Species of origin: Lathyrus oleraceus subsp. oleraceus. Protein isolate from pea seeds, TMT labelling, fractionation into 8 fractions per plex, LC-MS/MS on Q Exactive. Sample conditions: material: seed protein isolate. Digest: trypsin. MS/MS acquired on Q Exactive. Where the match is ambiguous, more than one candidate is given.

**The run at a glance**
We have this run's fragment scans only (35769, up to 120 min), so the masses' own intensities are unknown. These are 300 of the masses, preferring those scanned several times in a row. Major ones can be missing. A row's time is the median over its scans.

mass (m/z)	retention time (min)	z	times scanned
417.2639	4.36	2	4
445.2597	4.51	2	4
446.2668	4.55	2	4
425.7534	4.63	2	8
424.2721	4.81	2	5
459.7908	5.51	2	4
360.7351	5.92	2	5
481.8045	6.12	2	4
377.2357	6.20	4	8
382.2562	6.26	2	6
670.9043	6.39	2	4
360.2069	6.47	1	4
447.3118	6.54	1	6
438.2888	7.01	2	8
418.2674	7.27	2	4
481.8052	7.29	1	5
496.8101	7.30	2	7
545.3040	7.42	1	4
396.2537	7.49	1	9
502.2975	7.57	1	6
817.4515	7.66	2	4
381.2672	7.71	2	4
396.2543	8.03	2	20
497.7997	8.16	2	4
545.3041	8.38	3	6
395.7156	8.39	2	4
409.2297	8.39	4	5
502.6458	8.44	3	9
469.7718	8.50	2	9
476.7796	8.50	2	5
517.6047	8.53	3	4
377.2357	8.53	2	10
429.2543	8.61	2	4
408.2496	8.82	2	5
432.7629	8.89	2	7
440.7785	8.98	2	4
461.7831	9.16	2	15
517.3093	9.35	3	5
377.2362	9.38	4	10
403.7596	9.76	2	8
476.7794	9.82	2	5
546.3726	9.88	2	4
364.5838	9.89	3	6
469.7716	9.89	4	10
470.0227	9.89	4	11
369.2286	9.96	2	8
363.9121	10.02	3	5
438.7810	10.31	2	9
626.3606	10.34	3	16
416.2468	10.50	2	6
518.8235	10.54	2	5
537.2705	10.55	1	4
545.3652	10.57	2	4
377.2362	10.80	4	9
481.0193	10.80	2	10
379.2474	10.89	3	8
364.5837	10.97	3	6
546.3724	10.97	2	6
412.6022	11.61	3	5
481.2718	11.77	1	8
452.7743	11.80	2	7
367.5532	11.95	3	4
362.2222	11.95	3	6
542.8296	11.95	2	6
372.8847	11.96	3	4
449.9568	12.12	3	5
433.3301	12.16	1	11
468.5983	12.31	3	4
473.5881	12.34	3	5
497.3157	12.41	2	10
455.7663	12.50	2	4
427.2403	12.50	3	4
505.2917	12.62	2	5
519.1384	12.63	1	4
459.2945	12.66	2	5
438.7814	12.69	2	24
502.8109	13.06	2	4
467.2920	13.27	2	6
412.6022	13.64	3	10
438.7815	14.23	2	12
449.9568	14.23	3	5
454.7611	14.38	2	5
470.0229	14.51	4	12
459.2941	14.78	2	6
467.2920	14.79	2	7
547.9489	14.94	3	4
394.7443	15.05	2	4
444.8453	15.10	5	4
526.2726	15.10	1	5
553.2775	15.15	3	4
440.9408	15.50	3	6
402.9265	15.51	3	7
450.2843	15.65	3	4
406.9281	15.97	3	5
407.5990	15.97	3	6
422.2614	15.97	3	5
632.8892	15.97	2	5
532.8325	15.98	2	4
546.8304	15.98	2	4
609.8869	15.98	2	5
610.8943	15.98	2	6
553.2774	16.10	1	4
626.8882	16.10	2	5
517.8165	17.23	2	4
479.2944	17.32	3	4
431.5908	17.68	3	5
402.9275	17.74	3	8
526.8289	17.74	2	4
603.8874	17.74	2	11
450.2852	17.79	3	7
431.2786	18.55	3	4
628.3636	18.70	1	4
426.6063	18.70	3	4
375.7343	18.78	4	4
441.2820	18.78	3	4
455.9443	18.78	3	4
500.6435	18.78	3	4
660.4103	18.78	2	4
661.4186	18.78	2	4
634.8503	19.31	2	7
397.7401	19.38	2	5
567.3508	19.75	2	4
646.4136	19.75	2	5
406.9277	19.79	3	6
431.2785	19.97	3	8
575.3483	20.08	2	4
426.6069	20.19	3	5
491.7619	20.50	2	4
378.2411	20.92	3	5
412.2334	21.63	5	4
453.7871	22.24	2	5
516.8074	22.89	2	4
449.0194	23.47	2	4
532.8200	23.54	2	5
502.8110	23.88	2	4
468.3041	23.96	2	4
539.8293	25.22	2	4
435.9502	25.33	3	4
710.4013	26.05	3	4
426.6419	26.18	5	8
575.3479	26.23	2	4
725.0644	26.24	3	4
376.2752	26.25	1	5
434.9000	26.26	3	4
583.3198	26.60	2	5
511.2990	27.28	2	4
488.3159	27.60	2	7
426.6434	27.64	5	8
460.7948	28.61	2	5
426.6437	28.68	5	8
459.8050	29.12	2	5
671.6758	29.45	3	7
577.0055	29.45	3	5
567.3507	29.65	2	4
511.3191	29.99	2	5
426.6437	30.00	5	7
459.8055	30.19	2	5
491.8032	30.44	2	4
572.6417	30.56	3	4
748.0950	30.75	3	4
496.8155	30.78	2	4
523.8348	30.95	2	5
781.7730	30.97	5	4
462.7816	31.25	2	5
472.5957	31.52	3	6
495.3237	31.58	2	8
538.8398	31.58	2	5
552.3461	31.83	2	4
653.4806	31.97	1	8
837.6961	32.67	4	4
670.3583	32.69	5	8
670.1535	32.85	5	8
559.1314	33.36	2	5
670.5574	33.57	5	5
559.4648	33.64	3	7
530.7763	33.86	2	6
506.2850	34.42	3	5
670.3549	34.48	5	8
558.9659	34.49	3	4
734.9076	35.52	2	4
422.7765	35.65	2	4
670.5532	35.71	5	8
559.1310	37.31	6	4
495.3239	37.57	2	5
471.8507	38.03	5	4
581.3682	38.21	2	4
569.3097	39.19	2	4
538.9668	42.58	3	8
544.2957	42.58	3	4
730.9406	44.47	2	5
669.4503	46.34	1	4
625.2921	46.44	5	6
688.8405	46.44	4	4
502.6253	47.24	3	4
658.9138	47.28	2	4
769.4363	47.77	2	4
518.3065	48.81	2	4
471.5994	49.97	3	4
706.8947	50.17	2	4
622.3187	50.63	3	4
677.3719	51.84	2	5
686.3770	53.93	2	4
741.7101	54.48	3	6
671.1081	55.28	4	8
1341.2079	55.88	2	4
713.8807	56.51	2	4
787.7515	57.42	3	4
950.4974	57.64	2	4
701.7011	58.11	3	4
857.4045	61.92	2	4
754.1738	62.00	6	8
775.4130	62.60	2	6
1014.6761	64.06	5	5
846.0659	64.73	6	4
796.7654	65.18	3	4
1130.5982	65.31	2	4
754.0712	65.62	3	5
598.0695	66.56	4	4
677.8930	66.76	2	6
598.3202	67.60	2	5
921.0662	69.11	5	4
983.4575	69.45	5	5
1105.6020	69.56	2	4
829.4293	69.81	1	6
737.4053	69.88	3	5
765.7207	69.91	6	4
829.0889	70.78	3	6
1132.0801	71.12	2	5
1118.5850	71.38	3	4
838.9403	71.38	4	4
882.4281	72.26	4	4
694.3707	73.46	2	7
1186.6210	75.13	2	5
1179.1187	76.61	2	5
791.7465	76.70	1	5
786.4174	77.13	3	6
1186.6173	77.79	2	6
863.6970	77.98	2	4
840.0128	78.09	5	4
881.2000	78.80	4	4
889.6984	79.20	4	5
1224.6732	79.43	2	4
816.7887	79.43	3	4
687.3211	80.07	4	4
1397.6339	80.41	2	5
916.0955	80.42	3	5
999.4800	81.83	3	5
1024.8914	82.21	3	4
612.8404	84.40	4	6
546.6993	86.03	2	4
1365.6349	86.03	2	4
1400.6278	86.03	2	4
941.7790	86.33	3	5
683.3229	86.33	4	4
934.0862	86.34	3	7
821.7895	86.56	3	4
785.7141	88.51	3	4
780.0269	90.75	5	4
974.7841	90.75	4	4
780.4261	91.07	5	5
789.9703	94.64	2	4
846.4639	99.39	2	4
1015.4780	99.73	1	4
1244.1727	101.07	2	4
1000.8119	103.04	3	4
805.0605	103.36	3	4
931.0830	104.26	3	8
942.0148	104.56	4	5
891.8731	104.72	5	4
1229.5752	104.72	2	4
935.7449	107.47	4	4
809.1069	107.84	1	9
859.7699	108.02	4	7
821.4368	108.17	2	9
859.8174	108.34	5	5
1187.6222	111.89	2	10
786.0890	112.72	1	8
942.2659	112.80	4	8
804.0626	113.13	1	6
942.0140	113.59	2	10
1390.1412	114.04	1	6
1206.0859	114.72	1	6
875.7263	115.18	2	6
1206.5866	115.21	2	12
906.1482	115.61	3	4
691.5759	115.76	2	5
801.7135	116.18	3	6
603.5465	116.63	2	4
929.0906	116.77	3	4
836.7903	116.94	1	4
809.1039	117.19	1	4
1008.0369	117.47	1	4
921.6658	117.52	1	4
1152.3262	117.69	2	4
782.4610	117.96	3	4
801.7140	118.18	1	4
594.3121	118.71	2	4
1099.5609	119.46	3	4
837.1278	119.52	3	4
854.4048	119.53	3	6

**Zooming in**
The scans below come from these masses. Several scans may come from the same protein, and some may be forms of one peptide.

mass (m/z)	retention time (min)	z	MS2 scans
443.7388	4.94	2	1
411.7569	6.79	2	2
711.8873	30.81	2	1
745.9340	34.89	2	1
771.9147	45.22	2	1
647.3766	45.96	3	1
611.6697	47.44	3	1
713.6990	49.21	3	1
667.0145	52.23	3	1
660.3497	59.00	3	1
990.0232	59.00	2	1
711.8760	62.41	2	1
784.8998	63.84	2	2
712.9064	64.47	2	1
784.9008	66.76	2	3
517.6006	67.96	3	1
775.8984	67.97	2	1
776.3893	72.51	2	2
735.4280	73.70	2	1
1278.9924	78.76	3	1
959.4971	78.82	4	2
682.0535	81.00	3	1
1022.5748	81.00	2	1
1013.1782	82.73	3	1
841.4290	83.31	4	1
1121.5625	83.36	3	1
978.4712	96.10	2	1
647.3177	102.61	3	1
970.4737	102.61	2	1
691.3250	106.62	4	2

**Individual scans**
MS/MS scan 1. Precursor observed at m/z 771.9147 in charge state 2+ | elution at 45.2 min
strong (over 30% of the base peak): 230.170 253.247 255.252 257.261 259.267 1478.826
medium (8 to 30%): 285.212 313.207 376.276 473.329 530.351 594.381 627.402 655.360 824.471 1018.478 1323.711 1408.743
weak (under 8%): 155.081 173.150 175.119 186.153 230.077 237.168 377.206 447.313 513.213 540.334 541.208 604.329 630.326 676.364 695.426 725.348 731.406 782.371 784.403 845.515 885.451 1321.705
Proposed sequence: [+229.1629]-M[+15.9949]LNDETFAK[+229.1629]
Probability: 0.90
Also possible: -
Source protein: D-3-phosphoglycerate dehydrogenase (KIW84_065891, A0A9D4WGM7)
Marked peaks: 376.276 = y1 +K[+229.1629] | 447.313 = y2 +A | 594.381 = y3 +F | 695.426 = y4 +T | 824.471 = y5 +E | 377.206 = b1 +[+229.1629]-M[+15.9949] | 604.329 = b3 +LN | 540.334 = b3-CH4SO | 655.360 = b4-CH4SO | 784.403 = b5-CH4SO | 885.451 = b6-CH4SO | 230.170 = cleaved tag

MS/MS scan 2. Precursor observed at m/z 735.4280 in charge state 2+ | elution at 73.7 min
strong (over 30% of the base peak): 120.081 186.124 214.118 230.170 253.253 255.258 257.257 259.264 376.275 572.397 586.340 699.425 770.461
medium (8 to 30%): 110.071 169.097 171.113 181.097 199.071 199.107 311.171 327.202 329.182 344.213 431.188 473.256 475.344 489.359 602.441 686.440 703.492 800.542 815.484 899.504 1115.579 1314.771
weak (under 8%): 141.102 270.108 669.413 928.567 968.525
Proposed sequence: unidentified

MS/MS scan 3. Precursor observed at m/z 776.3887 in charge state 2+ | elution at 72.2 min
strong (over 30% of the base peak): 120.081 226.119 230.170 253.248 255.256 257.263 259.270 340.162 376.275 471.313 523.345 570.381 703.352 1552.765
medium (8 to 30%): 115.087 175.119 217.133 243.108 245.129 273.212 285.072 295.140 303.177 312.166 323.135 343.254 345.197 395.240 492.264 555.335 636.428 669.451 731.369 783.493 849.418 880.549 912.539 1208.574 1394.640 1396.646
Proposed sequence: [+229.1629]-DFLEDAFNVN[-17.0265]R
Probability: 0.20
Also possible: [+229.1629]-DFLEDAFN[-17.0265]VNR (0.20)
Positional isomers that this scan does not fully resolve.
Source protein: Legumin A2 (LEGA2, P15838), if the peptide is right
Marked peaks (top candidate): 175.119 = y1 +R | 703.352 = y6 | 345.197 = b1 +[+229.1629]-D | 492.264 = b2 +F | 849.418 = b5 +LED | 120.081 = immonium F | 230.170 = cleaved tag

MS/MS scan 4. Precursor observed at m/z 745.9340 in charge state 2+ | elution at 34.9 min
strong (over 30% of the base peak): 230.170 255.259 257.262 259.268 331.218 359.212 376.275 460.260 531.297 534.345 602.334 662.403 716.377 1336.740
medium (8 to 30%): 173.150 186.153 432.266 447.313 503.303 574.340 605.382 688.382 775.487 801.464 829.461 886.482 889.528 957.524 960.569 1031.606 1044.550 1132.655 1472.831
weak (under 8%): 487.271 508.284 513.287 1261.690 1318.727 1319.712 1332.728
Proposed sequence: [+229.1629]-ETAANIGASAK[+229.1629]
Probability: 0.99
Also possible: -
Source protein: Uncharacterized protein (KIW84_032351, A0A9D4XUM7)
Marked peaks: 376.275 = y1 +K[+229.1629] | 447.313 = y2 +A | 534.345 = y3 +S | 605.382 = y4 +A | 662.403 = y5 +G | 775.487 = y6 +I | 889.528 = y7 +N | 960.569 = y8 +A | 1031.606 = y9 +A | 1132.655 = y10 +T | 359.212 = b1 +[+229.1629]-E | 460.260 = b2 +T | 531.297 = b3 +A | 602.334 = b4 +A | 716.377 = b5 +N | 829.461 = b6 +I | 886.482 = b7 +G | 957.524 = b8 +A | 1044.550 = b9 +S | 513.287 = b3-H2O | 331.218 = a1 | 432.266 = a2 | 503.303 = a3 | 574.340 = a4 | 688.382 = a5 | 801.464 = a6 | 230.170 = cleaved tag

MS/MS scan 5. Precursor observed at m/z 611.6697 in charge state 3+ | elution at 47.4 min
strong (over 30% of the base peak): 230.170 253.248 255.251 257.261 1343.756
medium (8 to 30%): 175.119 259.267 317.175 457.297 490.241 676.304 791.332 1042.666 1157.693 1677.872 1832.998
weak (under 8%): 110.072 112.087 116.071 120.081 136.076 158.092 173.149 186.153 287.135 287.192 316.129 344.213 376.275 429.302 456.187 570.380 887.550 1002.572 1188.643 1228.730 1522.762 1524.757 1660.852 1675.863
Proposed sequence: [+229.1629]-GGLLK[+229.1629]DDADWER
Probability: 0.99
Also possible: -
Source protein: Ubiquitin carboxyl-terminal hydrolase (KIW84_045938, A0A9D5AXF6)
Marked peaks: 175.119 = y1 +R | 490.241 = y3 +WE | 676.304 = y5 +AD | 791.332 = y6 +D | 287.192 = b1 +[+229.1629]-G | 344.213 = b2 +G | 457.297 = b3 +L | 570.380 = b4 +L | 1042.666 = b6 +K[+229.1629]D | 1157.693 = b7 +D | 1228.730 = b8 +A | 1343.756 = b9 +D | 158.092 = y1-NH3 | 287.135 = y2-NH3 | 429.302 = a3 | 1832.998 = p | 112.087 = immonium R-NH3 | 230.170 = cleaved tag

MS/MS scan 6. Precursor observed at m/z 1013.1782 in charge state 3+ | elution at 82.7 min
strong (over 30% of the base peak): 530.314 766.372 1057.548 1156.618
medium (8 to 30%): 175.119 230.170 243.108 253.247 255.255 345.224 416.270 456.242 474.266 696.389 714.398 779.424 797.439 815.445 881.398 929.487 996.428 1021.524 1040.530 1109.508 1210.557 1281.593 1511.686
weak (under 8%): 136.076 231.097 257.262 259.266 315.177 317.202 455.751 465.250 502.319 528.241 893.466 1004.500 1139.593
Proposed sequence: [+229.1629]-SVNPSTNQVIASVTEATLDDYEEGLR
Probability: 0.99
Also possible: -
Source protein: Aldehyde dehydrogenase family 7 member A1 (P25795)
Marked peaks: 175.119 = y1 +R | 345.224 = y3 +GL | 474.266 = y4 +E | 766.372 = y6 +YE | 881.398 = y7 +D | 996.428 = y8 +D | 1109.508 = y9 +L | 1210.557 = y10 +T | 1281.593 = y11 +A | 1511.686 = y13 +TE | 317.202 = b1 +[+229.1629]-S | 416.270 = b2 +V | 530.314 = b3 +N | 714.398 = b5 +PS | 815.445 = b6 +T | 929.487 = b7 +N | 1057.548 = b8 +Q | 1156.618 = b9 +V | 696.389 = b5-H2O | 797.439 = b6-H2O | 1139.593 = b9-NH3 | 502.319 = a3 | 231.097 = int(TE) | 243.108 = int(NQ) | 528.241 = int(PSTNQ) | 136.076 = immonium Y | 230.170 = cleaved tag

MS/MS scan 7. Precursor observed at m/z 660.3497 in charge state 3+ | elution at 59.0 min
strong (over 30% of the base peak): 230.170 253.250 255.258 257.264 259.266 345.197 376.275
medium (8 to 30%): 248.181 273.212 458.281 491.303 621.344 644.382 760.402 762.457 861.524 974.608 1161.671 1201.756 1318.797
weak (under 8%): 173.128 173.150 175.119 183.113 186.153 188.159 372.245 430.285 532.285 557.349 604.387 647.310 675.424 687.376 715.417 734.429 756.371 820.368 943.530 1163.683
Proposed sequence: [+229.1629]-DLYINSAVQVDVSGNR
Probability: 0.90
Also possible: -
Source protein: 40S ribosomal protein S7 (KIW84_011020, A0A9D4YMG3)
Marked peaks: 175.119 = y1 +R | 532.285 = y5 | 647.310 = y6 +D | 345.197 = b1 +[+229.1629]-D | 458.281 = b2 +L | 621.344 = b3 +Y | 734.429 = b4 +I | 430.285 = a2 | 230.170 = cleaved tag

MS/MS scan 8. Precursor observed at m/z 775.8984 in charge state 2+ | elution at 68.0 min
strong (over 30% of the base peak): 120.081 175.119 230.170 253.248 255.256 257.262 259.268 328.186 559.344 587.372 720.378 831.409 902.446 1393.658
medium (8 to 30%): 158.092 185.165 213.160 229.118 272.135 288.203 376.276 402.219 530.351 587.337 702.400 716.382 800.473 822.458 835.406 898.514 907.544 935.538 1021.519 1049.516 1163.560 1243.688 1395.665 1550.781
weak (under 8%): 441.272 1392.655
Proposed sequence: [+229.1629]-D[-18.0106]FLEDAFNVNR
Probability: 0.85
Also possible: -
Source protein: Legumin A2 (LEGA2, P15838)
Marked peaks: 175.119 = y1 +R | 720.378 = y6 | 835.406 = y7 +D | 587.337 = b3 +[+229.1629]-D[-18.0106]FL | 716.382 = b4 +E | 831.409 = b5 +D | 902.446 = b6 +A | 1049.516 = b7 +F | 1163.560 = b8 +N | 158.092 = y1-NH3 | 272.135 = y2-NH3 | 559.344 = a3 | 1021.519 = a7 | 1550.781 = p | 120.081 = immonium F | 230.170 = cleaved tag

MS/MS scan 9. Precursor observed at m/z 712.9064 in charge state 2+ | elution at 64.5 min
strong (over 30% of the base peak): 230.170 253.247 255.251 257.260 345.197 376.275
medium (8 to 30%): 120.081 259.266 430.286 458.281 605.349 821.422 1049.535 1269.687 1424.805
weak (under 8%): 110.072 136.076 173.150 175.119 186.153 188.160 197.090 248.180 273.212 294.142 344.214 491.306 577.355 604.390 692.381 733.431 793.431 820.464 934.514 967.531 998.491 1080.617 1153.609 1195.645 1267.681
Proposed sequence: [+229.1629]-DLFSELDK[+229.1629]
Probability: 0.99
Also possible: -
Source protein: Ubiquitin carboxyl-terminal hydrolase (KIW84_045938, A0A9D5AXF6)
Marked peaks: 376.275 = y1 +K[+229.1629] | 491.306 = y2 +D | 604.390 = y3 +L | 733.431 = y4 +E | 820.464 = y5 +S | 967.531 = y6 +F | 1080.617 = y7 +L | 345.197 = b1 +[+229.1629]-D | 458.281 = b2 +L | 605.349 = b3 +F | 692.381 = b4 +S | 821.422 = b5 +E | 934.514 = b6 +L | 1049.535 = b7 +D | 430.286 = a2 | 577.355 = a3 | 793.431 = a5 | 1424.805 = p | 120.081 = immonium F | 230.170 = cleaved tag

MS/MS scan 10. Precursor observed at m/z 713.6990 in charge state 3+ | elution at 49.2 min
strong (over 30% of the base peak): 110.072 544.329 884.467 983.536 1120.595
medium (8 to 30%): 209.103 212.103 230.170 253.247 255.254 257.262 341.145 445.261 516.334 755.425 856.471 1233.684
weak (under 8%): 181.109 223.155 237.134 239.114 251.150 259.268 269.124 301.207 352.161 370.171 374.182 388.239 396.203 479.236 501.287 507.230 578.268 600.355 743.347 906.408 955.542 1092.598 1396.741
Proposed sequence: [+229.1629]-ASGVPNEVHIYPGNTHAF
Probability: 0.99
Also possible: -
Source protein: Dienelactone hydrolase domain-containing protein (KIW84_075466, A0A9D4VWR4)
Marked peaks: 374.182 = y3 +HAF | 743.347 = y7 | 906.408 = y8 +Y | 301.207 = b1 +[+229.1629]-A | 388.239 = b2 +S | 445.261 = b3 +G | 544.329 = b4 +V | 755.425 = b6 +PN | 884.467 = b7 +E | 983.536 = b8 +V | 1120.595 = b9 +H | 1233.684 = b10 +I | 1396.741 = b11 +Y | 516.334 = a4 | 856.471 = a7 | 955.542 = a8 | 1092.598 = a9 | 181.109 = int(HA-CO) | 209.103 = int(HA) | 212.103 = int(PN) | 223.155 = int(HI-CO) | 237.134 = int(VH) | 239.114 = int(TH) | 251.150 = int(HI) | 269.124 = int(PGN) | 341.145 = int(PNE) | 370.171 = int(PGNT) | 507.230 = int(PGNTH) | 578.268 = int(PGNTHA) | 110.072 = immonium H | 230.170 = cleaved tag

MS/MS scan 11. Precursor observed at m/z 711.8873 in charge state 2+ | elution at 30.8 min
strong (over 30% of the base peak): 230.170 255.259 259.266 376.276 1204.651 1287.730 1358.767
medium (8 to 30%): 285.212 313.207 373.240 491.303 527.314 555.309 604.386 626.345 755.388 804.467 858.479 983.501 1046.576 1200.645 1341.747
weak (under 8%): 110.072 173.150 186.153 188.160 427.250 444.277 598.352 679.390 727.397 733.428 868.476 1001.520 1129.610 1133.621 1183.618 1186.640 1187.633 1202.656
Proposed sequence: [+229.1629]-M[+15.9949]NQAELDK[+229.1629]
Probability: 0.99
Also possible: -
Source protein: Uncharacterized protein (KIW84_032351, A0A9D4XUM7)
Marked peaks: 376.276 = y1 +K[+229.1629] | 491.303 = y2 +D | 604.386 = y3 +L | 733.428 = y4 +E | 804.467 = y5 +A | 1046.576 = y7 +NQ | 427.250 = b2-CH4SO | 555.309 = b3-CH4SO | 626.345 = b4-CH4SO | 755.388 = b5-CH4SO | 868.476 = b6-CH4SO | 983.501 = b7-CH4SO | 230.170 = cleaved tag

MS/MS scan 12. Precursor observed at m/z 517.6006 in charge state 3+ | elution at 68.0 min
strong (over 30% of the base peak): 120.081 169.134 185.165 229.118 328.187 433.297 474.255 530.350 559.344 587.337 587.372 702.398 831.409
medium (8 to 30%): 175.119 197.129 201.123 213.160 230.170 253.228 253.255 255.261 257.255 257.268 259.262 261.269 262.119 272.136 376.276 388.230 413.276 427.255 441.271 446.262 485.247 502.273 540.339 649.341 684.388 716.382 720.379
Same neutral mass as scan 8, at another charge and at about the same time. Recurring here: scan 8's b3, b4, b5, y1 and y6.
Proposed sequence: [+229.1629]-D[-18.0106]FLEDAFNVNR
Probability: 0.90
Also possible: -
Source protein: Legumin A2 (LEGA2, P15838)
Marked peaks: 175.119 = y1 +R | 388.230 = y3 +VN | 502.273 = y4 +N | 649.341 = y5 +F | 720.379 = y6 +A | 474.255 = b2 +[+229.1629]-D[-18.0106]F | 587.337 = b3 +L | 716.382 = b4 +E | 831.409 = b5 +D | 272.136 = y2-NH3 | 485.247 = y4-NH3 | 446.262 = a2 | 559.344 = a3 | 120.081 = immonium F | 230.170 = cleaved tag

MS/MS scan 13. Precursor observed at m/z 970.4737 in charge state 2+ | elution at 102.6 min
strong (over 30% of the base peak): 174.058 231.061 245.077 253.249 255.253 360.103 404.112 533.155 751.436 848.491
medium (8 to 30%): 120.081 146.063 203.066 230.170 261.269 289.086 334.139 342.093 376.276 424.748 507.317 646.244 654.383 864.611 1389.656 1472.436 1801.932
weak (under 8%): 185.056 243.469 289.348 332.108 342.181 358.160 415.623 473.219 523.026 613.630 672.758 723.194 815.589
Proposed sequence: [+42.0106]-MDDEIAFDLPPFMK[+229.1629]
Probability: 0.99
Also possible: -
Source protein: Alpha/beta hydrolase fold-3 domain-containing protein (KIW84_073173, A0A9D4VQ65)
Marked peaks: 376.276 = y1 +K[+229.1629] | 507.317 = y2 +M | 654.383 = y3 +F | 751.436 = y4 +P | 848.491 = y5 +P | 174.058 = b1 +[+42.0106]-M | 289.086 = b2 +D | 404.112 = b3 +D | 533.155 = b4 +E | 646.244 = b5 +I | 146.063 = a1 | 203.066 = int(DD-CO) | 231.061 = int(DD) | 245.077 = int(DE) | 334.139 = int(AFD) | 342.093 = int(DDE-H2O) | 342.181 = int(PPF) | 358.160 = int(DEI) | 360.103 = int(DDE) | 473.219 = int(PPFM) | 120.081 = immonium F | 230.170 = cleaved tag

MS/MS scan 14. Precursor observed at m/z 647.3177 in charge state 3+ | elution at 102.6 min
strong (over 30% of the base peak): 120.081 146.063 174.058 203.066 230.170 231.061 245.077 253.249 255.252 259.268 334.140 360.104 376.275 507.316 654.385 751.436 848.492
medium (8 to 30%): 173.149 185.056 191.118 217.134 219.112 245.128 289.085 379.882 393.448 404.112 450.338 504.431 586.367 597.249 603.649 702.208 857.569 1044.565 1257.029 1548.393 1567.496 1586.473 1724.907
The same neutral mass as scan 13, at another charge and at about the same time. The peaks in common include that scan's b1, b2, b3, y1, y2, y3, y4 and y5.
Proposed sequence: [+42.0106]-MDDEIAFDLPPFMK[+229.1629]
Probability: 0.99
Also possible: -
Source protein: Alpha/beta hydrolase fold-3 domain-containing protein (KIW84_073173, A0A9D4VQ65)
Marked peaks: 376.275 = y1 +K[+229.1629] | 507.316 = y2 +M | 654.385 = y3 +F | 751.436 = y4 +P | 848.492 = y5 +P | 174.058 = b1 +[+42.0106]-M | 289.085 = b2 +D | 404.112 = b3 +D | 146.063 = a1 | 191.118 = int(AF-CO) | 203.066 = int(DD-CO) | 217.134 = int(PF-CO) | 219.112 = int(AF) | 231.061 = int(DD) | 245.077 = int(DE) | 245.128 = int(PF) | 334.140 = int(AFD) | 360.104 = int(DDE) | 120.081 = immonium F | 230.170 = cleaved tag

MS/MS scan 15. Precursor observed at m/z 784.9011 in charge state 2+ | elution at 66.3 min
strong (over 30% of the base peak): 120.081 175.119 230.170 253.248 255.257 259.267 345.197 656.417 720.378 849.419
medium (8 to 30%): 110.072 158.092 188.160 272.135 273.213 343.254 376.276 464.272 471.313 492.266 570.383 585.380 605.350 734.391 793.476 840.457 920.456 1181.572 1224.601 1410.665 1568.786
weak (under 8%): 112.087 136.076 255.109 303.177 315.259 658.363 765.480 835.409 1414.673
Compared with scan 8, the neutral mass is about 18.01 Da heavier. The peaks in common include that scan's y1, y6 and y7. Moved by the same mass: that scan's b3 to 605.350, b4 to 734.391, b5 to 849.419, b6 to 920.456, b8 to 1181.572.
Proposed sequence: [+229.1629]-DFLEDAFNVNR
Probability: 0.99
Also possible: -
Source protein: Legumin A2 (LEGA2, P15838)
Marked peaks: 175.119 = y1 +R | 720.378 = y6 | 835.409 = y7 +D | 1224.601 = y10 +FLE | 345.197 = b1 +[+229.1629]-D | 492.266 = b2 +F | 605.350 = b3 +L | 734.391 = b4 +E | 849.419 = b5 +D | 920.456 = b6 +A | 1181.572 = b8 +FN | 158.092 = y1-NH3 | 272.135 = y2-NH3 | 464.272 = a2 | 1568.786 = p | 112.087 = immonium R-NH3 | 120.081 = immonium F | 230.170 = cleaved tag

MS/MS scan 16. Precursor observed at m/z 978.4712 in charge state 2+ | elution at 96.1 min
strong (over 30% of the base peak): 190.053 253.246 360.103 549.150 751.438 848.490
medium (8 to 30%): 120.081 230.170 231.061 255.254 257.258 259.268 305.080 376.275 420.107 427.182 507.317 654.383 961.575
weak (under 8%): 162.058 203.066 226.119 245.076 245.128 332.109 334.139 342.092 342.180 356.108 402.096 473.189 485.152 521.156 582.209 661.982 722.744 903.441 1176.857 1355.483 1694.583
Compared with scan 13, this peptide measures about 15.99 Da heavier. Recurring here: scan 13's y1, y2, y3, y4 and y5. Shifted by that mass: scan 13's b1 to 190.053, b2 to 305.080, b3 to 420.107, b4 to 549.150.
Proposed sequence: [+42.0106]-M[+15.9949]DDEIAFDLPPFMK[+229.1629]
Probability: 0.99
Also possible: -
Source protein: Alpha/beta hydrolase fold-3 domain-containing protein (KIW84_073173, A0A9D4VQ65)
Marked peaks: 376.275 = y1 +K[+229.1629] | 507.317 = y2 +M | 654.383 = y3 +F | 751.438 = y4 +P | 848.490 = y5 +P | 961.575 = y6 +L | 190.053 = b1 +[+42.0106]-M[+15.9949] | 305.080 = b2 +D | 420.107 = b3 +D | 549.150 = b4 +E | 356.108 = b3-CH4SO | 402.096 = b3-H2O | 485.152 = b4-CH4SO | 162.058 = a1 | 521.156 = a4 | 203.066 = int(DD-CO) | 231.061 = int(DD) | 245.076 = int(DE) | 245.128 = int(PF) | 334.139 = int(AFD) | 342.092 = int(DDE-H2O) | 342.180 = int(PPF) | 360.103 = int(DDE) | 473.189 = int(DDEI) | 120.081 = immonium F | 230.170 = cleaved tag

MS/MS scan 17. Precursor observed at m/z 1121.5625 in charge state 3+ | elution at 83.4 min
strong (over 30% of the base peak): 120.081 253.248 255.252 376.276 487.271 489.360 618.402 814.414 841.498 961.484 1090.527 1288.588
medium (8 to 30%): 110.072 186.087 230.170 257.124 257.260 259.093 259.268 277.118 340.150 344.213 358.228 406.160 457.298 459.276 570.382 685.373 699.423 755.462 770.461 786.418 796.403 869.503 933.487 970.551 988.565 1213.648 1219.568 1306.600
Proposed sequence: [+229.1629]-GAEPTEFEESVGQALFDLENTNHELK[+229.1629]
Probability: 0.99
Also possible: -
Source protein: 40S ribosomal protein S7 (KIW84_011020, A0A9D4YMG3)
Marked peaks: 376.276 = y1 +K[+229.1629] | 489.360 = y2 +L | 618.402 = y3 +E | 755.462 = y4 +H | 869.503 = y5 +N | 970.551 = y6 +T | 1213.648 = y8 +EN | 358.228 = b2 +[+229.1629]-GA | 487.271 = b3 +E | 685.373 = b5 +PT | 814.414 = b6 +E | 961.484 = b7 +F | 1090.527 = b8 +E | 1219.568 = b9 +E | 1306.600 = b10 +S | 796.403 = b6-H2O | 1288.588 = b10-H2O | 459.276 = a3 | 786.418 = a6 | 933.487 = a7 | 186.087 = int(GQ) | 257.124 = int(GQA) | 259.093 = int(EE) | 277.118 = int(EF) | 406.160 = int(EFE) | 110.072 = immonium H | 120.081 = immonium F | 230.170 = cleaved tag

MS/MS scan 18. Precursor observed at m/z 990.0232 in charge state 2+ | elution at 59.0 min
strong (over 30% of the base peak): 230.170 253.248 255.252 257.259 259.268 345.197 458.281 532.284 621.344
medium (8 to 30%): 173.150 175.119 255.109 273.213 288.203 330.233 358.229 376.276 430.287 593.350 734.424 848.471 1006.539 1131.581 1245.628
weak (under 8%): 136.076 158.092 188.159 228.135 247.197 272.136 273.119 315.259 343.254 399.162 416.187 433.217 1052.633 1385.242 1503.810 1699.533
The same neutral mass as scan 7, in a different charge state and at about the same time. Recurring here: that scan's b1, b2, b3, b4, y1 and y5.
Proposed sequence: [+229.1629]-DLYINSAVQVDVSGNR
Probability: 0.99
Also possible: -
Source protein: 40S ribosomal protein S7 (KIW84_011020, A0A9D4YMG3)
Marked peaks: 175.119 = y1 +R | 433.217 = y4 +SGN | 532.284 = y5 +V | 1131.581 = y11 | 1245.628 = y12 +N | 345.197 = b1 +[+229.1629]-D | 458.281 = b2 +L | 621.344 = b3 +Y | 734.424 = b4 +I | 848.471 = b5 +N | 1006.539 = b7 +SA | 158.092 = y1-NH3 | 272.136 = y2-NH3 | 416.187 = y4-NH3 | 430.287 = a2 | 593.350 = a3 | 228.135 = int(IN) | 255.109 = int(NSA-H2O) | 273.119 = int(NSA) | 136.076 = immonium Y | 230.170 = cleaved tag

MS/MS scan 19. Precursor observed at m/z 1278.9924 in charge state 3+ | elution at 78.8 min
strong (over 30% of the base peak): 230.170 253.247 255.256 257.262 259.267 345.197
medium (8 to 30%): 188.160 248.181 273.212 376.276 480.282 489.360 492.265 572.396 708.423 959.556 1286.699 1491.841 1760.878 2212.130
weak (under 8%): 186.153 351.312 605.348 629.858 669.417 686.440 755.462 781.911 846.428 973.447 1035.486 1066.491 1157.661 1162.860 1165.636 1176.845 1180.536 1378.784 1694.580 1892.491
Relative to scan 17, the neutral mass is about 472.29 Da heavier. Shared peaks include that scan's y1, y2 and y4. Shifted by that mass: scan 17's b3 to 959.556 (b5 here), b5 to 1157.661 (b7 here), b6 to 1286.699 (b8 here).
Proposed sequence: [+229.1629]-DK[+229.1629]GAEPTEFEESVGQALFDLENTNHELK[+229.1629]
Probability: 0.90
Also possible: -
Source protein: 40S ribosomal protein S7 (KIW84_011020, A0A9D4YMG3)
Marked peaks: 376.276 = y1 +K[+229.1629] | 489.360 = y2 +L | 755.462 = y4 +HE | 345.197 = b1 +[+229.1629]-D | 959.556 = b5 | 480.282 = b5²⁺ | 1157.661 = b7 +PT | 1286.699 = b8 +E | 781.911 = b10²⁺ +FE | 846.428 = b11²⁺ +E | 1760.878 = b12-H2O | 230.170 = cleaved tag

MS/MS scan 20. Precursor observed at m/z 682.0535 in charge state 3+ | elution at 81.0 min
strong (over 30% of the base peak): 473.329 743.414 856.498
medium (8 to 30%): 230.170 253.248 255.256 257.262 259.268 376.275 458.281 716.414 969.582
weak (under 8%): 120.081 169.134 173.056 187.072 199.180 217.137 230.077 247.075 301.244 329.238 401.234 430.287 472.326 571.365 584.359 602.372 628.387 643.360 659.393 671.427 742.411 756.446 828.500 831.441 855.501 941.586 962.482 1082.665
Proposed sequence: [+229.1629]-VELGDILLMDGGEPK[+229.1629]
Probability: 0.99
Also possible: -
Source protein: glutamate N-acetyltransferase (KIW84_061833, A0A9D4W3I3)
Marked peaks: 376.275 = y1 +K[+229.1629] | 473.329 = y2 +P | 602.372 = y3 +E | 659.393 = y4 +G | 716.414 = y5 +G | 831.441 = y6 +D | 962.482 = y7 +M | 329.238 = b1 +[+229.1629]-V | 458.281 = b2 +E | 571.365 = b3 +L | 628.387 = b4 +G | 743.414 = b5 +D | 856.498 = b6 +I | 969.582 = b7 +L | 1082.665 = b8 +L | 584.359 = y3-H2O | 301.244 = a1 | 430.287 = a2 | 828.500 = a6 | 941.586 = a7 | 173.056 = int(GD) | 187.072 = int(GE) | 230.077 = int(DGG) | 247.075 = int(MD) | 230.170 = cleaved tag

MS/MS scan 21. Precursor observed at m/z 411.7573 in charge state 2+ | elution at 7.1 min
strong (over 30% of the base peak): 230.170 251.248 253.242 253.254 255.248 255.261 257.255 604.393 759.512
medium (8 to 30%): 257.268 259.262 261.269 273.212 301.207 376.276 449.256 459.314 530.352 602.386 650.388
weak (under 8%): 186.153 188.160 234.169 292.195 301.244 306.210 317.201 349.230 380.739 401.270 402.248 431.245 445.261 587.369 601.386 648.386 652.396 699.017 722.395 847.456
Proposed sequence: no confident match

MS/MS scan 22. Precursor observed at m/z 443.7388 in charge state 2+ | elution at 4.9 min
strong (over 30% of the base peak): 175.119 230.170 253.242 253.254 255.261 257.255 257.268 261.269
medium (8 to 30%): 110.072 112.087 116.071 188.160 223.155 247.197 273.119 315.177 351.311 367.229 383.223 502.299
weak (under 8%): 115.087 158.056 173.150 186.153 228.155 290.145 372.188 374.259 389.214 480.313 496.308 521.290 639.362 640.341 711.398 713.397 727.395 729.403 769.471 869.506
Proposed sequence: unknown

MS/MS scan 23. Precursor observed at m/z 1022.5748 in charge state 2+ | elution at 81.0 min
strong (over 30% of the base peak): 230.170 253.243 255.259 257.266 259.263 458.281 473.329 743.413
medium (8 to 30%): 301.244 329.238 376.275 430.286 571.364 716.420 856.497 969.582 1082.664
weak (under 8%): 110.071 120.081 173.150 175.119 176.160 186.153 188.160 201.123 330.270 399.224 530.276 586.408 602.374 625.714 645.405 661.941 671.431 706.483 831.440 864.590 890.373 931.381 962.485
The same neutral mass as scan 20, in a different charge state and at about the same time. Shared peaks include scan 20's b7, b8, y1, y2, y3, y5, y6 and y7.
Proposed sequence: [+229.1629]-VELGDILLMDGGEPK[+229.1629]
Probability: 0.99
Also possible: -
Source protein: glutamate N-acetyltransferase (KIW84_061833, A0A9D4W3I3)
Marked peaks: 376.275 = y1 +K[+229.1629] | 473.329 = y2 +P | 602.374 = y3 +E | 716.420 = y5 +GG | 831.440 = y6 +D | 962.485 = y7 +M | 329.238 = b1 +[+229.1629]-V | 458.281 = b2 +E | 571.364 = b3 +L | 743.413 = b5 +GD | 856.497 = b6 +I | 969.582 = b7 +L | 1082.664 = b8 +L | 301.244 = a1 | 430.286 = a2 | 399.224 = int(LGDI) | 230.170 = cleaved tag

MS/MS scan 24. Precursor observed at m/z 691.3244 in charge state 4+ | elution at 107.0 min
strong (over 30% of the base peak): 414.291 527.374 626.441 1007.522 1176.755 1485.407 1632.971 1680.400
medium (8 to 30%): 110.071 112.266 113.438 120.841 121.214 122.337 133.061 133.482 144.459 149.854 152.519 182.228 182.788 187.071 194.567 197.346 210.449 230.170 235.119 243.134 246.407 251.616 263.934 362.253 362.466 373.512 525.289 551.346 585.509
Proposed sequence: unknown

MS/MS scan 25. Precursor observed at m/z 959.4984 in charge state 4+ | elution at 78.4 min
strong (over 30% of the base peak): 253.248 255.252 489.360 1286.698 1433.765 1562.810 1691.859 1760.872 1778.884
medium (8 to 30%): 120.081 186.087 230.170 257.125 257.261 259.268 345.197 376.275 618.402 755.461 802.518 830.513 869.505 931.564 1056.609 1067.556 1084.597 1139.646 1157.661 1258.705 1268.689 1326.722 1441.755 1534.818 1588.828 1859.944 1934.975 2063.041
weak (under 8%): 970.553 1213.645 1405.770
Same neutral mass as scan 19, at another charge and at about the same time. Recurring here: scan 19's b1, b7, b8, y1, y2 and y4.
Proposed sequence: [+229.1629]-DK[+229.1629]GAEPTEFEESVGQALFDLENTNHELK[+229.1629]
Probability: 0.98
Also possible: -
Source protein: 40S ribosomal protein S7 (KIW84_011020, A0A9D4YMG3)
Marked peaks: 376.275 = y1 +K[+229.1629] | 489.360 = y2 +L | 618.402 = y3 +E | 755.461 = y4 +H | 869.505 = y5 +N | 970.553 = y6 +T | 1084.597 = y7 +N | 1213.645 = y8 +E | 1326.722 = y9 +L | 1441.755 = y10 +D | 1588.828 = y11 +F | 345.197 = b1 +[+229.1629]-D | 830.513 = b4 +K[+229.1629]GA | 1056.609 = b6 +EP | 1157.661 = b7 +T | 1286.698 = b8 +E | 1433.765 = b9 +F | 1562.810 = b10 +E | 1691.859 = b11 +E | 1778.884 = b12 +S | 1934.975 = b14 +VG | 2063.041 = b15 +Q | 1139.646 = b7-H2O | 1268.689 = b8-H2O | 1760.872 = b12-H2O | 1859.944 = b13-H2O | 802.518 = a4 | 1258.705 = a8 | 1405.770 = a9 | 1534.818 = a10 | 186.087 = int(GQ) | 257.125 = int(GQA) | 120.081 = immonium F | 230.170 = cleaved tag

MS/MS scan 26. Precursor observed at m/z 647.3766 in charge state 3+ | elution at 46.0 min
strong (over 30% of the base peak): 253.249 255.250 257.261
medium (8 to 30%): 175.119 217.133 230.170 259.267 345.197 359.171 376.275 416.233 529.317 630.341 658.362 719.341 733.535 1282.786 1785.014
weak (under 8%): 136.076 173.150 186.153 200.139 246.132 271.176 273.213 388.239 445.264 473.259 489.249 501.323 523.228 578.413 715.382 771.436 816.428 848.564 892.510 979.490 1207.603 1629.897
Proposed sequence: [+229.1629]-DAIEGTYIDK[+229.1629]K[+229.1629]
Probability: 0.90
Also possible: -
Source protein: Small ribosomal subunit protein uS17 (KIW84_060453, A0A9D5A586)
Marked peaks: 376.275 = y1 +K[+229.1629] | 733.535 = y2 +K[+229.1629] | 848.564 = y3 +D | 1282.786 = y7 | 345.197 = b1 +[+229.1629]-D | 416.233 = b2 +A | 529.317 = b3 +I | 658.362 = b4 +E | 715.382 = b5 +G | 816.428 = b6 +T | 979.490 = b7 +Y | 1207.603 = b9 +ID | 388.239 = a2 | 501.323 = a3 | 136.076 = immonium Y | 230.170 = cleaved tag

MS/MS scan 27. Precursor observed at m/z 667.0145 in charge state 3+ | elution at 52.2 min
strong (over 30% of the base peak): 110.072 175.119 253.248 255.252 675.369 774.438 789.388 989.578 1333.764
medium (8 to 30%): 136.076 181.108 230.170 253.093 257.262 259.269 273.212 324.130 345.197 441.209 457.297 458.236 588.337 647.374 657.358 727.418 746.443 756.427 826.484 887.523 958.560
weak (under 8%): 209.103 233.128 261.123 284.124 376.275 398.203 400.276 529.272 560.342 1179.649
Proposed sequence: [+229.1629]-GLGMSVIAHDPYAPADR
Probability: 0.99
Also possible: -
Source protein: D-3-phosphoglycerate dehydrogenase (KIW84_065891, A0A9D4WGM7)
Marked peaks: 175.119 = y1 +R | 458.236 = y4 +PAD | 529.272 = y5 +A | 789.388 = y7 +PY | 400.276 = b2 +[+229.1629]-GL | 457.297 = b3 +G | 588.337 = b4 +M | 675.369 = b5 +S | 774.438 = b6 +V | 887.523 = b7 +I | 958.560 = b8 +A | 441.209 = y4-NH3 | 657.358 = b5-H2O | 756.427 = b6-H2O | 560.342 = a4 | 647.374 = a5 | 746.443 = a6 | 181.108 = int(AH-CO) | 209.103 = int(AH) | 233.128 = int(PY-CO) | 253.093 = int(HD) | 261.123 = int(PY) | 284.124 = int(PAD) | 324.130 = int(AHD) | 110.072 = immonium H | 136.076 = immonium Y | 230.170 = cleaved tag

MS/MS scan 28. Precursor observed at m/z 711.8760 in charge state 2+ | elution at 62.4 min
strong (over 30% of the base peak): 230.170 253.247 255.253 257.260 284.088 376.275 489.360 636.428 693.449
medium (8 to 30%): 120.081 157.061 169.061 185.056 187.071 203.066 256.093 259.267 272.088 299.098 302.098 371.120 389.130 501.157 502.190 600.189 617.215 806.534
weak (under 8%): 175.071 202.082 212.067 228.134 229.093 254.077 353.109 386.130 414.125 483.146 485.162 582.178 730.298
Proposed sequence: [+42.0106]-GSDSNNLGFLK[+229.1629]
Probability: 0.99
Also possible: -
Source protein: Aldehyde dehydrogenase family 7 member A1 (P25795)
Marked peaks: 376.275 = y1 +K[+229.1629] | 489.360 = y2 +L | 636.428 = y3 +F | 693.449 = y4 +G | 806.534 = y5 +L | 187.071 = b2 +[+42.0106]-GS | 302.098 = b3 +D | 389.130 = b4 +S | 617.215 = b6 +NN | 730.298 = b7 +L | 169.061 = b2-H2O | 284.088 = b3-H2O | 371.120 = b4-H2O | 485.162 = b5-H2O | 600.189 = b6-NH3 | 175.071 = int(SD-CO) | 185.056 = int(SD-H2O) | 202.082 = int(SN) | 203.066 = int(SD) | 228.134 = int(NL) | 229.093 = int(NN) | 120.081 = immonium F | 230.170 = cleaved tag

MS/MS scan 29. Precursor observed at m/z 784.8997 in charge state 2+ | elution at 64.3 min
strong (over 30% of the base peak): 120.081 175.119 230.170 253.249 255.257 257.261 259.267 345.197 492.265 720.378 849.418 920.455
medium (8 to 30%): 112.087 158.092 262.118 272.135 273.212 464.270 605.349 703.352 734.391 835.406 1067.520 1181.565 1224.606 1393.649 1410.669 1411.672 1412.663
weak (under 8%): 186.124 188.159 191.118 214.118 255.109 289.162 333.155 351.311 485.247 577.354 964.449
The same precursor as scan 15, but 2 min earlier. Recurring here: scan 15's b4, b5, b6, b8, y1, y6, y7 and y10.
Proposed sequence: [+229.1629]-DFLEDAFNVNR
Probability: 0.99
Also possible: -
Source protein: Legumin A2 (LEGA2, P15838)
Marked peaks: 175.119 = y1 +R | 289.162 = y2 +N | 720.378 = y6 | 835.406 = y7 +D | 964.449 = y8 +E | 1224.606 = y10 +FL | 345.197 = b1 +[+229.1629]-D | 492.265 = b2 +F | 605.349 = b3 +L | 734.391 = b4 +E | 849.418 = b5 +D | 920.455 = b6 +A | 1067.520 = b7 +F | 1181.565 = b8 +N | 158.092 = y1-NH3 | 272.135 = y2-NH3 | 485.247 = y4-NH3 | 703.352 = y6-NH3 | 464.270 = a2 | 577.354 = a3 | 186.124 = int(NV-CO) | 214.118 = int(NV) | 262.118 = int(FN) | 333.155 = int(AFN) | 112.087 = immonium R-NH3 | 120.081 = immonium F | 230.170 = cleaved tag

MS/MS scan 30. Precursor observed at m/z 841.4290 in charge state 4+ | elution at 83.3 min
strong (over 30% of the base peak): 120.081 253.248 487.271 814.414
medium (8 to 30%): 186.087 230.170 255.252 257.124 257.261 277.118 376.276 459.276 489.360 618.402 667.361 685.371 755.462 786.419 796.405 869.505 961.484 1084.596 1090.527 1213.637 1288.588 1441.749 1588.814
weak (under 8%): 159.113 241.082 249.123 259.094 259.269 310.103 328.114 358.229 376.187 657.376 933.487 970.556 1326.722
Same neutral mass as scan 17, at another charge and at about the same time. Shared peaks include that scan's b8, y1, y2, y3, y4, y5, y6 and y8.
Proposed sequence: [+229.1629]-GAEPTEFEESVGQALFDLENTNHELK[+229.1629]
Probability: 0.99
Also possible: -
Source protein: 40S ribosomal protein S7 (KIW84_011020, A0A9D4YMG3)
Marked peaks: 376.276 = y1 +K[+229.1629] | 489.360 = y2 +L | 618.402 = y3 +E | 755.462 = y4 +H | 869.505 = y5 +N | 970.556 = y6 +T | 1084.596 = y7 +N | 1213.637 = y8 +E | 1326.722 = y9 +L | 1441.749 = y10 +D | 1588.814 = y11 +F | 358.229 = b2 +[+229.1629]-GA | 487.271 = b3 +E | 685.371 = b5 +PT | 814.414 = b6 +E | 961.484 = b7 +F | 1090.527 = b8 +E | 667.361 = b5-H2O | 796.405 = b6-H2O | 1288.588 = b10-H2O | 459.276 = a3 | 657.376 = a5 | 786.419 = a6 | 933.487 = a7 | 186.087 = int(GQ) | 241.082 = int(EE-H2O) | 249.123 = int(EF-CO) | 257.124 = int(GQA) | 259.094 = int(EE) | 277.118 = int(EF) | 376.187 = int(LFD) | 120.081 = immonium F | 230.170 = cleaved tag

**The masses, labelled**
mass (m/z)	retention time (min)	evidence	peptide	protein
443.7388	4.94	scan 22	not assigned	-
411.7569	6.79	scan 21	not assigned	-
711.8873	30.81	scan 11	[+229.1629]-M[+15.9949]NQAELDK[+229.1629]	Uncharacterized protein (A0A9D4XUM7)
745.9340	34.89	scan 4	[+229.1629]-ETAANIGASAK[+229.1629]	Uncharacterized protein (A0A9D4XUM7)
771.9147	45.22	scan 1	[+229.1629]-M[+15.9949]LNDETFAK[+229.1629]	D-3-phosphoglycerate dehydrogenase (A0A9D4WGM7)
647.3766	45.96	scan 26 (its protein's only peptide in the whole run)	[+229.1629]-DAIEGTYIDK[+229.1629]K[+229.1629]	Small ribosomal subunit protein uS17 (A0A9D5A586) (rests on one peptide)
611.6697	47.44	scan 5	[+229.1629]-GGLLK[+229.1629]DDADWER	Ubiquitin carboxyl-terminal hydrolase (A0A9D5AXF6)
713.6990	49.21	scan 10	[+229.1629]-ASGVPNEVHIYPGNTHAF	Dienelactone hydrolase domain-containing protein (A0A9D4VWR4)
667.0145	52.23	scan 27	[+229.1629]-GLGMSVIAHDPYAPADR	D-3-phosphoglycerate dehydrogenase (A0A9D4WGM7)
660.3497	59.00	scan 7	[+229.1629]-DLYINSAVQVDVSGNR	40S ribosomal protein S7 (A0A9D4YMG3)
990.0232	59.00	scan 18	[+229.1629]-DLYINSAVQVDVSGNR	40S ribosomal protein S7 (A0A9D4YMG3)
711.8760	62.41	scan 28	[+42.0106]-GSDSNNLGFLK[+229.1629]	Aldehyde dehydrogenase family 7 member A1 (P25795)
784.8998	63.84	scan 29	[+229.1629]-DFLEDAFNVNR	LEGA2
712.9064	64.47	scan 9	[+229.1629]-DLFSELDK[+229.1629]	Ubiquitin carboxyl-terminal hydrolase (A0A9D5AXF6)
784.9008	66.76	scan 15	[+229.1629]-DFLEDAFNVNR	LEGA2
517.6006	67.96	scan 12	[+229.1629]-D[-18.0106]FLEDAFNVNR	LEGA2
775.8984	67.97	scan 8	[+229.1629]-D[-18.0106]FLEDAFNVNR	LEGA2
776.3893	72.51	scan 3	[+229.1629]-DFLEDAFNVN[-17.0265]R (only a guess)	LEGA2, if the peptide is right
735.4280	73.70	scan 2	not assigned	-
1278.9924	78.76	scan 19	[+229.1629]-DK[+229.1629]GAEPTEFEESVGQALFDLENTNHELK[+229.1629]	40S ribosomal protein S7 (A0A9D4YMG3)
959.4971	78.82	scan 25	[+229.1629]-DK[+229.1629]GAEPTEFEESVGQALFDLENTNHELK[+229.1629]	40S ribosomal protein S7 (A0A9D4YMG3)
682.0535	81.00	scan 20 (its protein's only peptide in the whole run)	[+229.1629]-VELGDILLMDGGEPK[+229.1629]	glutamate N-acetyltransferase (A0A9D4W3I3) (rests on one peptide)
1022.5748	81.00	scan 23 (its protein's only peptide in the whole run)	[+229.1629]-VELGDILLMDGGEPK[+229.1629]	glutamate N-acetyltransferase (A0A9D4W3I3) (rests on one peptide)
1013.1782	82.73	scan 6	[+229.1629]-SVNPSTNQVIASVTEATLDDYEEGLR	Aldehyde dehydrogenase family 7 member A1 (P25795)
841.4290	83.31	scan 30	[+229.1629]-GAEPTEFEESVGQALFDLENTNHELK[+229.1629]	40S ribosomal protein S7 (A0A9D4YMG3)
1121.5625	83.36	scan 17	[+229.1629]-GAEPTEFEESVGQALFDLENTNHELK[+229.1629]	40S ribosomal protein S7 (A0A9D4YMG3)
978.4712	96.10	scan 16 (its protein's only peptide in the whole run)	[+42.0106]-M[+15.9949]DDEIAFDLPPFMK[+229.1629]	Alpha/beta hydrolase fold-3 domain-containing protein (A0A9D4VQ65) (rests on one peptide)
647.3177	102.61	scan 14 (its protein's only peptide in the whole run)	[+42.0106]-MDDEIAFDLPPFMK[+229.1629]	Alpha/beta hydrolase fold-3 domain-containing protein (A0A9D4VQ65) (rests on one peptide)
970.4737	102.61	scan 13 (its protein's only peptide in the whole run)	[+42.0106]-MDDEIAFDLPPFMK[+229.1629]	Alpha/beta hydrolase fold-3 domain-containing protein (A0A9D4VQ65) (rests on one peptide)
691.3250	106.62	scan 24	not assigned	-

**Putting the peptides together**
- Scans 1 and 27: 2 peptides of D-3-phosphoglycerate dehydrogenase (KIW84_065891, A0A9D4WGM7). These scans cover residues 210-226 and 260-268 of its 592 residues.
- Scans 4 and 11: 2 peptides of Uncharacterized protein (KIW84_032351, A0A9D4XUM7). These scans cover residues 33-43 and 79-86 of its 210 residues.
- Scans 5 and 9: 2 peptides of Ubiquitin carboxyl-terminal hydrolase (KIW84_045938, A0A9D5AXF6). These scans cover residues 48-59 and 157-164 of its 480 residues.
- Scans 6 and 28: 2 peptides of Aldehyde dehydrogenase family 7 member A1 (P25795). These scans cover residues 2-12 and 38-63 of its 508 residues.
- Scans 7, 17, 18, 19, 25 and 30: 3 peptides of 40S ribosomal protein S7 (KIW84_011020, A0A9D4YMG3). These scans cover residues 31-58 and 63-78 of its 211 residues.